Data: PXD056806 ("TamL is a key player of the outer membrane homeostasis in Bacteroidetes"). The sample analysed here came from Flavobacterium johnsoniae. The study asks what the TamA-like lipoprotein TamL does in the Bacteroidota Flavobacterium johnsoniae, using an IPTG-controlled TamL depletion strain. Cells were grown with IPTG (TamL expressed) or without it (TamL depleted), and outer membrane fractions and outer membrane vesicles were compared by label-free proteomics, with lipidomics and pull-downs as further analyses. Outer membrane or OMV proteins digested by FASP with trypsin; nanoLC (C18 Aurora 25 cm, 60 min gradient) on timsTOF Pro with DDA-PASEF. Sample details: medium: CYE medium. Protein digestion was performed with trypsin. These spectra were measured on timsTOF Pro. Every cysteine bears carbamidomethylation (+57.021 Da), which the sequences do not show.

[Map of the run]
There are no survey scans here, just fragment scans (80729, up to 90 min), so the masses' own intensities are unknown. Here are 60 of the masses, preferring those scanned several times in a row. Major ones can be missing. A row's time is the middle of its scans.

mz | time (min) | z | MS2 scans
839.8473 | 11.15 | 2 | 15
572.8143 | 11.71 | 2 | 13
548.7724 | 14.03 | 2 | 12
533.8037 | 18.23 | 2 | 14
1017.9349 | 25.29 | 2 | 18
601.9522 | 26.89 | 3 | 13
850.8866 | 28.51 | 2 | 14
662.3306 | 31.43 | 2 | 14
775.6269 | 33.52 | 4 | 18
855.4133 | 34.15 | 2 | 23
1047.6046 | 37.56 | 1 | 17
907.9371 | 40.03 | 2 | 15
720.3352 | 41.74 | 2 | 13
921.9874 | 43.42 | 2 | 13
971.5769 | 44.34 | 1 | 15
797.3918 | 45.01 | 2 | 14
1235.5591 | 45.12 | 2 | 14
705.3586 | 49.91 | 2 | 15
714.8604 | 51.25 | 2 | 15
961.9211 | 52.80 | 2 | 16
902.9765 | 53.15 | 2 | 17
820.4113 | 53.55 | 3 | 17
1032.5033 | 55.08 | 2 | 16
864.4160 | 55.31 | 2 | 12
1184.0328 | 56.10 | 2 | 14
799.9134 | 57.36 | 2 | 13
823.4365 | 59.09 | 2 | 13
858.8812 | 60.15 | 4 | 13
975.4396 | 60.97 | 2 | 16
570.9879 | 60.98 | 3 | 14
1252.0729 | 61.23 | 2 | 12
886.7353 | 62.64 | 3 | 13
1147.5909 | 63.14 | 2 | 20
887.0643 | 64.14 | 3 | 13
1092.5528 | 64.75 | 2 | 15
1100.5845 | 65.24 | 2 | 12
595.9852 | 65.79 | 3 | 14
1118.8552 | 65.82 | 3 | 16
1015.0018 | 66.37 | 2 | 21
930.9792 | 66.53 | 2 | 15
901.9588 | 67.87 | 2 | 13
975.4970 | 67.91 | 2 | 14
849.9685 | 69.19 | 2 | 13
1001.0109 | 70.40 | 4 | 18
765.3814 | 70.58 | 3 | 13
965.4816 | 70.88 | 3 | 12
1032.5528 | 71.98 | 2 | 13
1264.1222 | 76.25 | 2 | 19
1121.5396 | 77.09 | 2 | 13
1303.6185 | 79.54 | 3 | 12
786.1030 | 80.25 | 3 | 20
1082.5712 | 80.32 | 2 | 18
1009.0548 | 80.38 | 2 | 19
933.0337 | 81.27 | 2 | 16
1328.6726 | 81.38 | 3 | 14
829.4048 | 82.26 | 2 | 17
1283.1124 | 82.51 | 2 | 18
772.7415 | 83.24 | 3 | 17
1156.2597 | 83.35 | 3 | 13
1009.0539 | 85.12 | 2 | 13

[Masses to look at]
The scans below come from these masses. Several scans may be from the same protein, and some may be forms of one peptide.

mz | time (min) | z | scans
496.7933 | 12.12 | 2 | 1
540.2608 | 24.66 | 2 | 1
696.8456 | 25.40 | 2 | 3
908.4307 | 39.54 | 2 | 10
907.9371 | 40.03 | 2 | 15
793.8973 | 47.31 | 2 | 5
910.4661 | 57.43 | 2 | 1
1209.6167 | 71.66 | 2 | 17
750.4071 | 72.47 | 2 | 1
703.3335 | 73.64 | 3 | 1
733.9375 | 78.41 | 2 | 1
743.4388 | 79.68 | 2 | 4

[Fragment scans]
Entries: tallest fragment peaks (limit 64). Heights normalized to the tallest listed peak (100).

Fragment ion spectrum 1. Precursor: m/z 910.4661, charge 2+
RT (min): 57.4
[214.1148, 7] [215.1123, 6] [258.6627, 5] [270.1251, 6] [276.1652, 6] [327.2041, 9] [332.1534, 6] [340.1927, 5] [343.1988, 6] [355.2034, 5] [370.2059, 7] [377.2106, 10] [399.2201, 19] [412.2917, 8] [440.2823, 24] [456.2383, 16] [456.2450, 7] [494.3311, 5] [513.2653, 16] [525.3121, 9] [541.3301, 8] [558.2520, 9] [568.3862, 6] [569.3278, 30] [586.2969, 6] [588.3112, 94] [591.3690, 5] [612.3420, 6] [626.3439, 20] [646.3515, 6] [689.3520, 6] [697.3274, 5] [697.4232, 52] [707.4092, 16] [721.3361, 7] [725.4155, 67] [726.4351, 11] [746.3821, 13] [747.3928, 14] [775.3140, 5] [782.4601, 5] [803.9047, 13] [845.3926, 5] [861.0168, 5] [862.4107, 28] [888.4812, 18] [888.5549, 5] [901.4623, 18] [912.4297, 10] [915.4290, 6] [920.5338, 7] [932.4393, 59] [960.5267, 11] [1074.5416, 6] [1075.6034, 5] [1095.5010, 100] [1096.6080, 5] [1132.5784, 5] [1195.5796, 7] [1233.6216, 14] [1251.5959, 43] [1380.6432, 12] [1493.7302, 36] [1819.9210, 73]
Fragment annotation: 1095.5010: y10, 588.3112: y5, 1819.9210: parent, 725.4155: b8, 932.4393: y9, 697.4232: a8, 1251.5959: y12, 1493.7302: y14, 569.3278: b6, 440.2823: b5, 626.3439: b7, 399.2201: internal LEGV, 901.4623: parent-H2O++, 888.4812: b9, 707.4092: b8-H2O, 746.3821: y7, 803.9047: y15++, 1380.6432: y13, 377.2106: y3, 327.2041: b4, 412.2917: a5, 541.3301: a6, 214.1148: b3, 689.3520: y6, 276.1652: y2, 915.4290: y9-NH3, 1074.5416: b11
Assignment: GGVILEGVYADGTPNTTR
Estimated confidence: 0.99
Source protein: SusC-like TonB-dependent receptor (Fjoh_0403, A5FMY7)

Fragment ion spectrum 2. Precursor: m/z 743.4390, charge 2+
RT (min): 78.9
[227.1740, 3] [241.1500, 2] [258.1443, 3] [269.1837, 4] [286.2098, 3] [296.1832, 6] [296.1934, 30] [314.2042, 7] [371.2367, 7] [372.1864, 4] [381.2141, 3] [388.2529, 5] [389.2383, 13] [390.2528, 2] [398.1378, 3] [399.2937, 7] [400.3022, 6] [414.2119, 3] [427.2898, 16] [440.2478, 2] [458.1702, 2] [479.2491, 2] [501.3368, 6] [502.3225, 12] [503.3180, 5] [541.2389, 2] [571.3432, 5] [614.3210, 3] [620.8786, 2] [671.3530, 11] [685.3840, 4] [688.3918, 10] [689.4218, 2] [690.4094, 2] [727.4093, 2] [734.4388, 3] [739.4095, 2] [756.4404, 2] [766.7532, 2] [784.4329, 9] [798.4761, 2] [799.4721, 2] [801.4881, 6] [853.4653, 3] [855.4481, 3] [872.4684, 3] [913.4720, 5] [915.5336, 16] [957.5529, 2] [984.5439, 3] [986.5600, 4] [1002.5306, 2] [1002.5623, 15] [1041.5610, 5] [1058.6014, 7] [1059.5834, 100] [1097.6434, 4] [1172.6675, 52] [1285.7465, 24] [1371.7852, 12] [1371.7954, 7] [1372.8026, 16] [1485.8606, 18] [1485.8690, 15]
Fragment annotation: 1059.5834: y9, 1172.6675: y10, 296.1934: b3-H2O, 1285.7465: y11, 1485.8606: parent, 427.2898: b4, 1372.8026: y12, 915.5336: y7, 1002.5623: y8, 389.2383: y3, 502.3225: y4, 688.3918: y5, 399.2937: a4, 314.2042: b3, 801.4881: y6, 571.3432: b6, 1041.5610: y9-H2O, 372.1864: internal IGSN, 1097.6434: b10, 685.3840: b7, 258.1443: y2-H2O, 414.2119: internal NLW, 286.2098: a3, 227.1740: internal LI, 984.5439: b9, 734.4388: parent-H2O++, 798.4761: b8
Assignment: ISLIGSNLWIIQ(deam)K
Estimated confidence: 0.95
Source protein: SusC-like TonB-dependent receptor (Fjoh_0403, A5FMY7)

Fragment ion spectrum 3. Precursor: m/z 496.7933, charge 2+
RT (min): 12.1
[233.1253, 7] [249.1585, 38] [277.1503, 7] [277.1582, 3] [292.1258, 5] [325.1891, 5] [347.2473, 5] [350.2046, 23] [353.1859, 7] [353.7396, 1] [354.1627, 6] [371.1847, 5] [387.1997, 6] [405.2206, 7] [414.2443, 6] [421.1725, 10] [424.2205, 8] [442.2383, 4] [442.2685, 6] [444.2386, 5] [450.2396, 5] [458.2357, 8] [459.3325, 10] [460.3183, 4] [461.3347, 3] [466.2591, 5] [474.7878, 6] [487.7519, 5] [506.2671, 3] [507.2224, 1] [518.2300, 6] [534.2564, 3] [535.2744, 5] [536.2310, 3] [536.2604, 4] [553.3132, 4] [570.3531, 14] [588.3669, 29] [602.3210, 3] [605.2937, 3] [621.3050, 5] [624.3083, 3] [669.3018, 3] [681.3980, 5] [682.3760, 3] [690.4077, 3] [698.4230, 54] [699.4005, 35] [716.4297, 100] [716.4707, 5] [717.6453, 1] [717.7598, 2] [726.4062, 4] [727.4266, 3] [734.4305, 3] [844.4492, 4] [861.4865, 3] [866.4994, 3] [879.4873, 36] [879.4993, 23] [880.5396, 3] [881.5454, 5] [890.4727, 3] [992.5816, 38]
Fragment annotation: 716.4297: y6, 698.4230: y6-H2O, 249.1585: a2, 992.5816: parent, 699.4005: y6-NH3, 588.3669: y5, 879.4993: y7, 350.2046: y6-NH3++, 570.3531: y5-H2O, 421.1725: internal YQE, 459.3325: y4, 405.2206: b3, 442.2685: internal EIAK, 387.1997: b3-H2O, 506.2671: a4, 861.4865: y7-H2O, 277.1582: b2, 534.2564: b4
Assignment: LYQEIAKK
Estimated confidence: 0.95
Source protein: Protein tas (Fjoh_0830, A5FLP8)

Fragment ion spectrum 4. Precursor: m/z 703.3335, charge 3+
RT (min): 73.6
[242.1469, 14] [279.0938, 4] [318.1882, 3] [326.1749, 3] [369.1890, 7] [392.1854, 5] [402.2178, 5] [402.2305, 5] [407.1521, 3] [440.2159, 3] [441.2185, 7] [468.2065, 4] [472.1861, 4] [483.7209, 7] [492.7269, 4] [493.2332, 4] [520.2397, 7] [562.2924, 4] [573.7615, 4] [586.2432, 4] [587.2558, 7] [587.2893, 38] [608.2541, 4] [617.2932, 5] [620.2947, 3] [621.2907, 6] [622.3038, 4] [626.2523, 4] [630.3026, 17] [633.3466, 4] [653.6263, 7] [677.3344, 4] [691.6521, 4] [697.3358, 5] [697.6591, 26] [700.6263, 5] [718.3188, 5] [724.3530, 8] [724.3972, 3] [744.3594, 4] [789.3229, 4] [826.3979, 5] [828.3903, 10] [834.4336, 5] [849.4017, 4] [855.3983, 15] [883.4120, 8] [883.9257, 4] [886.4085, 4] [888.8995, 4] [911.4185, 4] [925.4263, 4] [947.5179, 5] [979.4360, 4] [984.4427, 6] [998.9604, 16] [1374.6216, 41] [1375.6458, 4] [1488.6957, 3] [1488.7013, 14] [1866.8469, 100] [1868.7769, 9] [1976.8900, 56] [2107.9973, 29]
Fragment annotation: 1866.8469: y14, 1976.8900: y15-H2O, 1374.6216: y10, 587.2893: y4, 2107.9973: parent, 697.6591: parent-NH3+++, 630.3026: y9++, 855.3983: y6, 242.1469: b2, 724.3530: y5, 883.4120: y13++, 520.2397: internal DLYQ, 483.7209: y7-NH3++, 621.2907: b5, 697.3358: parent-H2O+++, 493.2332: internal TDYI, 849.4017: b7, 925.4263: y14-NH3++, 573.7615: y8++, 744.3594: y11++, 326.1749: b3-NH3, 440.2159: b4-H2O
Assignment: LQTDYIDLYQMHWPER
Estimated confidence: 0.99
Source protein: Protein tas (Fjoh_0830, A5FLP8)

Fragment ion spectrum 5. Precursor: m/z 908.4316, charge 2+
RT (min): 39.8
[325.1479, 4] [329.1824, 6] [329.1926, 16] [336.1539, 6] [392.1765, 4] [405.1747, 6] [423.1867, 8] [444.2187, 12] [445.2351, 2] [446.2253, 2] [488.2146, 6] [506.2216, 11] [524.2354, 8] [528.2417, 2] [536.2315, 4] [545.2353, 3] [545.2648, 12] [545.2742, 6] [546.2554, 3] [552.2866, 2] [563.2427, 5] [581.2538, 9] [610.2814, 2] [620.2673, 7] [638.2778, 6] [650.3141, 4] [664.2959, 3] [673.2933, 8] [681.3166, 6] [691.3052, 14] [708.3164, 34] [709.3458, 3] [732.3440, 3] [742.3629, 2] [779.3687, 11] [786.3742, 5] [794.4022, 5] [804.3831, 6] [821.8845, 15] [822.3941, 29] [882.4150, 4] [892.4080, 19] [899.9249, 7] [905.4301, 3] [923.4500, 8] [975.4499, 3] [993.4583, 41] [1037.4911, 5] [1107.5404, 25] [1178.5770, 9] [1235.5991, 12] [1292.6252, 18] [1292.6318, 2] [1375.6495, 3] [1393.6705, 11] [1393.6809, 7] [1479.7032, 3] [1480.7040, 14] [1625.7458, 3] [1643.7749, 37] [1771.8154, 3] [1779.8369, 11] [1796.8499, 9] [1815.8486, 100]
Fragment annotation: 1815.8486: parent, 1643.7749: y16, 822.3941: b9, 1107.5404: y10, 1292.6252: y13, 329.1926: y3, 691.3052: b8-H2O, 1480.7040: y15, 444.2187: y4, 1235.5991: y12, 545.2648: y5, 1393.6705: y14, 506.2216: b5-H2O, 779.3687: y7, 1178.5770: y11, 581.2538: b6, 923.4500: b10, 423.1867: b4, 524.2354: b5, 899.9249: parent-NH3++, 620.2673: b7-H2O, 405.1747: b4-H2O, 336.1539: b3, 804.3831: b9-H2O, 638.2778: b7, 545.2742: y10-H2O++, 329.1824: internal ITN, 563.2427: b6-H2O, 1037.4911: b11, 794.4022: a9, 1625.7458: y16-H2O, 732.3440: y15-NH3++, 1375.6495: y14-H2O, 905.4301: b10-H2O, 610.2814: a7, 528.2417: y5-NH3
Assignment: TAYSTGGAITNAYTN(deam)GPR
Estimated confidence: 0.99
Source protein: SusC-like TonB-dependent receptor (Fjoh_0403, A5FMY7)

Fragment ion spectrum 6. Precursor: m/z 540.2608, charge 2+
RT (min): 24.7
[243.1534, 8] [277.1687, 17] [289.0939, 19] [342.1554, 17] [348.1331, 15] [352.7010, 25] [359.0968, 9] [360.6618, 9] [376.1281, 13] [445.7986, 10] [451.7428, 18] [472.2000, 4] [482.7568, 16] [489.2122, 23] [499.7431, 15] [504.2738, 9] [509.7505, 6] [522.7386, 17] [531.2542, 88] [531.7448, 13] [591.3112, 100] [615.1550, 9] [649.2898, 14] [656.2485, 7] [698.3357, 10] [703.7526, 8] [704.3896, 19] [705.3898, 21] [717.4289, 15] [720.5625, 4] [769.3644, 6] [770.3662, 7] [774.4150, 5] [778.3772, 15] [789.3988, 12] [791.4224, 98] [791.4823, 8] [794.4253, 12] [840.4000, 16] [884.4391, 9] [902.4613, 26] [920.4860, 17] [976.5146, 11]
Fragment annotation: 591.3112: y5, 791.4224: y7, 531.2542: parent-H2O++, 902.4613: y8-NH3, 352.7010: y6++, 489.2122: b4, 704.3896: y6, 289.0939: b2, 348.1331: a3, 531.7448: parent-NH3++, 376.1281: b3, 504.2738: y4, 359.0968: b3-NH3
Assignment: CQSLSIDTR
Estimated confidence: 0.99
Source protein: UDP-N-acetylmuramoyl-tripeptide--D-alanyl-D-alanine ligase (murF, Q8KRM7)

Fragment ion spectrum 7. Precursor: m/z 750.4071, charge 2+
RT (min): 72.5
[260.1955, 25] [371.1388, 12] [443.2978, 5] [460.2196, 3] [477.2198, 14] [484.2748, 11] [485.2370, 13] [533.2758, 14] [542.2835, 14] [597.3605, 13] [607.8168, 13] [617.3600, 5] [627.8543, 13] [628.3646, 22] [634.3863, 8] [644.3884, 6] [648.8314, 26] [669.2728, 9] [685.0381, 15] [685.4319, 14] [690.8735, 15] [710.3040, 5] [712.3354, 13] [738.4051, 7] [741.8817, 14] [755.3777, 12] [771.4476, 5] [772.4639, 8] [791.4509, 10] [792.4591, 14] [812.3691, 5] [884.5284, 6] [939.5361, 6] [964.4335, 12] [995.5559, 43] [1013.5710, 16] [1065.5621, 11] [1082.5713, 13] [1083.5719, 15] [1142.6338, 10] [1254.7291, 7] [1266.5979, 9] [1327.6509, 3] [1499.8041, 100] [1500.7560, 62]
Fragment annotation: 995.5559: y8-H2O, 260.1955: y2, 1013.5710: y8, 741.8817: parent-NH3++, 712.3354: b6-NH3, 627.8543: y10++, 484.2748: internal IQEI, 634.3863: y5, 884.5284: y7, 771.4476: y6, 617.3600: y5-NH3
Assignment: MNIQEIHNLFLK
Estimated confidence: 0.99
Source protein: UDP-N-acetylmuramoyl-tripeptide--D-alanyl-D-alanine ligase (murF, Q8KRM7)

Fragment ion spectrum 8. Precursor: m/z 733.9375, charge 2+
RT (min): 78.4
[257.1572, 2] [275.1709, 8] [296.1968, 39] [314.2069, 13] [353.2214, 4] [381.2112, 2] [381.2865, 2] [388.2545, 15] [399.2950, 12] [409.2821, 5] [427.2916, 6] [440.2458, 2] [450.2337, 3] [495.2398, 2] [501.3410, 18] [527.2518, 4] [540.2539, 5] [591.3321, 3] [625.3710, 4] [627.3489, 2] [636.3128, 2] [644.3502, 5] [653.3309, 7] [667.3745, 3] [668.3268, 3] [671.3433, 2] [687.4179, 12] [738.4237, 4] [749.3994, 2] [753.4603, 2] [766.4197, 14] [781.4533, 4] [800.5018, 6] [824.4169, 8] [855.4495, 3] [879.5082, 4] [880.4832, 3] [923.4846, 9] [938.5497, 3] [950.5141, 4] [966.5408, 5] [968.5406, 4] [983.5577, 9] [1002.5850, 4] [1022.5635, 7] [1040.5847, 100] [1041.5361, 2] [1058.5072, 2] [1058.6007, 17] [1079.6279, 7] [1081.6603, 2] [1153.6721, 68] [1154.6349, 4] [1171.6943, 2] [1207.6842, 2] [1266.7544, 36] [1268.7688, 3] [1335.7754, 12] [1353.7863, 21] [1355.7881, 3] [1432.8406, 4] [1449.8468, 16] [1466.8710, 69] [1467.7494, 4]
Against scan 2, this peptide measures about 19.00 Da lighter. Recurring here: scan 2's b3 and b4. Moved by the same mass: that scan's y8 to 983.5577, y9 to 1040.5847, y10 to 1153.6721, y11 to 1266.7544, y12 to 1353.7863.
Fragment annotation: 1040.5847: y9, 1466.8710: parent, 1153.6721: y10, 296.1968: b3-H2O, 1266.7544: y11, 1353.7863: y12, 501.3410: y4, 388.2545: y3, 314.2069: b3, 1335.7754: y12-H2O, 399.2950: a4, 687.4179: y5, 983.5577: y8, 275.1709: y2, 1079.6279: b10, 427.2916: b4, 800.5018: y6, 966.5408: b9, 409.2821: b4-H2O, 625.3710: y11-NH3++, 667.3745: b7, 938.5497: a9
Assignment: ISLIGS(-h2o)NLWIIQK
Estimated confidence: 0.75
Next best: something else [0.25]
Source protein: SusC-like TonB-dependent receptor (Fjoh_0403, A5FMY7), if the peptide is right

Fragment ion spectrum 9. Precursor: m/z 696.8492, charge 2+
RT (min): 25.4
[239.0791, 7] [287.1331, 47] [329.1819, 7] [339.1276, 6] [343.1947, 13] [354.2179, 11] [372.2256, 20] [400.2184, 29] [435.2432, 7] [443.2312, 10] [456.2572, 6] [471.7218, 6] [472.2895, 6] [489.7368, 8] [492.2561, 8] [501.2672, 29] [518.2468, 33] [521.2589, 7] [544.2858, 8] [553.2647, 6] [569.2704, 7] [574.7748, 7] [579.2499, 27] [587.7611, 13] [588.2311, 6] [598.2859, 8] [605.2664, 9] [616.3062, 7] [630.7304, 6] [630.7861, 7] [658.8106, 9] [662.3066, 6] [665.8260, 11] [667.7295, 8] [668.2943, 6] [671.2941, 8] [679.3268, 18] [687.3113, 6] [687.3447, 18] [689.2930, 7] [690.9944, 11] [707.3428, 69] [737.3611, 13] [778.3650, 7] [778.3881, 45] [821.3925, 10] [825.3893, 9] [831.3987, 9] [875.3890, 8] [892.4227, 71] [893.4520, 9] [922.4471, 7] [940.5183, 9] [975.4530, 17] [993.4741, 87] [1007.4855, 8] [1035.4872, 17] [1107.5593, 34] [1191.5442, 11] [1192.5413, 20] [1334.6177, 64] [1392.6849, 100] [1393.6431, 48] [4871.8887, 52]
Fragment annotation: 1392.6849: parent, 993.4741: y9, 892.4227: y8, 707.3428: y6, 287.1331: b4, 778.3881: y7, 400.2184: b5, 501.2672: b6, 372.2256: a5, 975.4530: y9-H2O, 343.1947: internal GAIT, 443.2312: y4, 831.3987: b9-H2O, 544.2858: y5, 875.3890: y8-NH3, 598.2859: b7-NH3, 329.1819: internal ITN
Assignment: TGGAITNAYTNGPR
Estimated confidence: 0.99
Source protein: SusC-like TonB-dependent receptor (Fjoh_0403, A5FMY7)

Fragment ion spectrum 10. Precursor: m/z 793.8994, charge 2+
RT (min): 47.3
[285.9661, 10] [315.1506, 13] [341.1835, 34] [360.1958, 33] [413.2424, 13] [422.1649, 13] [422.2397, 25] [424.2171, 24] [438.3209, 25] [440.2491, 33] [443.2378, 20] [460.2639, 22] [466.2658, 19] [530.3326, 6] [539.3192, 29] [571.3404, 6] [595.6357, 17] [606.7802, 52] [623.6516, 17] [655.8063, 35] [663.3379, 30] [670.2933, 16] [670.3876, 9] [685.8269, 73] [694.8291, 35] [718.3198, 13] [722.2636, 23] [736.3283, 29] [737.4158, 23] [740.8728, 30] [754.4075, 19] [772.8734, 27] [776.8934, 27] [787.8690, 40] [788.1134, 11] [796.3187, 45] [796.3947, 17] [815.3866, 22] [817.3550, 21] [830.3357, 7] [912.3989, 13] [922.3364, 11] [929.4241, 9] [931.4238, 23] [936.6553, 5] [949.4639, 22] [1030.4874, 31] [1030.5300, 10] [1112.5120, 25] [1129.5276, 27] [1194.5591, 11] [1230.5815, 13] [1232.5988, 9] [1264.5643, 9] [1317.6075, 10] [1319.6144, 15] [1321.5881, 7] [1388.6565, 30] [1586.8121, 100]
Fragment annotation: 685.8269: y12-H2O++, 606.7802: y10-H2O++, 694.8291: y12++, 440.2491: b5-H2O, 1388.6565: y12, 539.3192: b6-H2O, 1129.5276: y9, 1112.5120: y9-NH3, 424.2171: y3, 815.3866: y6, 754.4075: b8-H2O, 912.3989: y7-NH3, 718.3198: y5, 1230.5815: y10, 1317.6075: y11, 929.4241: y7
Assignment: VVASTVTNPMYNYK
Estimated confidence: 0.99
Source protein: Starch-binding associating with outer membrane (SAMN05444388_10451, A0A1M5M536)

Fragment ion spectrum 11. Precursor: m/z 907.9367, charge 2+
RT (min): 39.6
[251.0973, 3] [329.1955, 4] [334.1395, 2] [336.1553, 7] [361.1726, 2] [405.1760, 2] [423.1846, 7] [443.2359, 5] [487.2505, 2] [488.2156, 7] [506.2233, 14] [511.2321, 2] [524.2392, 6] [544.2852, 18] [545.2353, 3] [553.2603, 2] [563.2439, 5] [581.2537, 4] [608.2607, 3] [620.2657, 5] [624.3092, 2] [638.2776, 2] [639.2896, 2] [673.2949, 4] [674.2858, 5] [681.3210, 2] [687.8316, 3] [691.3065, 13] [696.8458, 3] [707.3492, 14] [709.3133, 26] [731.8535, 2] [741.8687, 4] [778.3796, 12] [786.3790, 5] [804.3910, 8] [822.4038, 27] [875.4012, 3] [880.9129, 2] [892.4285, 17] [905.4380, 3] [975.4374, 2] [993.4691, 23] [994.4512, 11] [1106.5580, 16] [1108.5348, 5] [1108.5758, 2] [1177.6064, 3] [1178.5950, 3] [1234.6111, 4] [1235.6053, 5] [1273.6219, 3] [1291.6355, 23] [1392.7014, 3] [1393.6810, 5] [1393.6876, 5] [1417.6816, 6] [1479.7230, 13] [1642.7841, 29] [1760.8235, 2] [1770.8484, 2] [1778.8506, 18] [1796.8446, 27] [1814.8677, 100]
Against scan 5, the neutral mass is about 0.99 Da lighter. Recurring here: that scan's b3, b4, b5, b6, b7, b9 and y3. Moved by the same mass: that scan's y4 to 443.2359, y5 to 544.2852, y7 to 778.3796, y10 to 1106.5580, y11 to 1177.6064.
Fragment annotation: 1814.8677: parent, 1642.7841: y16, 822.4038: b9, 709.3133: b8, 1291.6355: y13, 993.4691: y9, 544.2852: y5, 892.4285: y8, 1106.5580: y10, 707.3492: y6, 506.2233: b5-H2O, 691.3065: b8-H2O, 1479.7230: y15, 778.3796: y7, 804.3910: b9-H2O, 336.1553: b3, 423.1846: b4, 524.2392: b5, 443.2359: y4, 620.2657: b7-H2O, 1235.6053: y12 isotope, 1108.5348: b12, 563.2439: b6-H2O, 1234.6111: y12, 581.2537: b6, 329.1955: y3, 696.8458: y14++, 1177.6064: y11, 875.4012: y8-NH3, 687.8316: y14-H2O++, 1273.6219: y13-H2O, 1392.7014: y14, 905.4380: b10-H2O, 405.1760: b4-H2O, 681.3210: a8, 731.8535: y15-NH3++, 638.2776: b7, 553.2603: a6
Assignment: TAYSTGGAITNAYTNGPR
Estimated confidence: 0.99
Source protein: SusC-like TonB-dependent receptor (Fjoh_0403, A5FMY7)

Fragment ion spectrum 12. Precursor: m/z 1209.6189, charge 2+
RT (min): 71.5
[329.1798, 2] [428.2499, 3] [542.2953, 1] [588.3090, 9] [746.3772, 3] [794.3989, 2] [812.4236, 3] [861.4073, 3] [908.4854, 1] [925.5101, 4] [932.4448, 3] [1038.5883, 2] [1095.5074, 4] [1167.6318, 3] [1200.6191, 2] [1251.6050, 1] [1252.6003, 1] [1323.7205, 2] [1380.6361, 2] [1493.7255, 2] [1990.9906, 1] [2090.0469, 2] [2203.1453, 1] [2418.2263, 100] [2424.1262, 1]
Compared with scan 1, the neutral mass is about 598.31 Da heavier. Recurring here: that scan's y5, y7, y9, y10, y12, y13 and y14. Shifted by that mass: scan 1's b3 to 812.4236 (b9 here), b4 to 925.5101 (b10 here), b5 to 1038.5883 (b11 here), b6 to 1167.6318 (b12 here), b8 to 1323.7205 (b14 here).
Fragment annotation: 2418.2263: parent, 588.3090: y5, 1095.5074: y10, 925.5101: b10, 746.3772: y7, 932.4448: y9, 861.4073: y8, 812.4236: b9, 1167.6318: b12, 428.2499: b4, 2090.0469: y21, 1038.5883: b11, 1323.7205: b14, 1200.6191: parent-H2O++, 1380.6361: y13, 1493.7255: y14, 329.1798: b3, 908.4854: b10-NH3, 1252.6003: y12 isotope, 2203.1453: y22, 542.2953: b5, 1990.9906: y20, 1251.6050: y12
Assignment: NTLVNGGGVILEGVYADGTPNTTR
Estimated confidence: 0.99
Source protein: SusC-like TonB-dependent receptor (Fjoh_0403, A5FMY7)

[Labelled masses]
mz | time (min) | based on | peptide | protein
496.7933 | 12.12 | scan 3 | LYQEIAKK | Protein tas (A5FLP8)
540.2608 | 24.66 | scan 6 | CQSLSIDTR | murF
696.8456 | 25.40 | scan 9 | TGGAITNAYTNGPR | SusC-like TonB-dependent receptor (A5FMY7)
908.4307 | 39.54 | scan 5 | TAYSTGGAITNAYTN(deam)GPR | SusC-like TonB-dependent receptor (A5FMY7)
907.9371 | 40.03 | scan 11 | TAYSTGGAITNAYTNGPR | SusC-like TonB-dependent receptor (A5FMY7)
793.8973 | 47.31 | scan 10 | VVASTVTNPMYNYK | Starch-binding associating with outer membrane (A0A1M5M536)
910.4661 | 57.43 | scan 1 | GGVILEGVYADGTPNTTR | SusC-like TonB-dependent receptor (A5FMY7)
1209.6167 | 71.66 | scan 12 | NTLVNGGGVILEGVYADGTPNTTR | SusC-like TonB-dependent receptor (A5FMY7)
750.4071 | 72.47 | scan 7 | MNIQEIHNLFLK | murF
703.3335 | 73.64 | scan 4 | LQTDYIDLYQMHWPER | Protein tas (A5FLP8)
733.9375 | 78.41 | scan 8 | ISLIGS(-h2o)NLWIIQK (uncertain) | SusC-like TonB-dependent receptor (A5FMY7), if the peptide is right
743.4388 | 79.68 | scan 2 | ISLIGSNLWIIQ(deam)K | SusC-like TonB-dependent receptor (A5FMY7)

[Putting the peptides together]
- Scans 1, 2, 5, 9, 11 and 12: 5 peptides of SusC-like TonB-dependent receptor (Fjoh_0403, A5FMY7). These scans cover residues 955-996 and 1032-1044 of its 1083 residues. Scan 8 may belong here too.
- Scans 3 and 4: 2 peptides of Protein tas (Fjoh_0830, A5FLP8). These scans cover residues 120-135 and 275-282 of its 345 residues.
- Scans 6 and 7: 2 peptides of UDP-N-acetylmuramoyl-tripeptide--D-alanyl-D-alanine ligase (murF, Q8KRM7). These scans cover residues 1-21 of its 428 residues.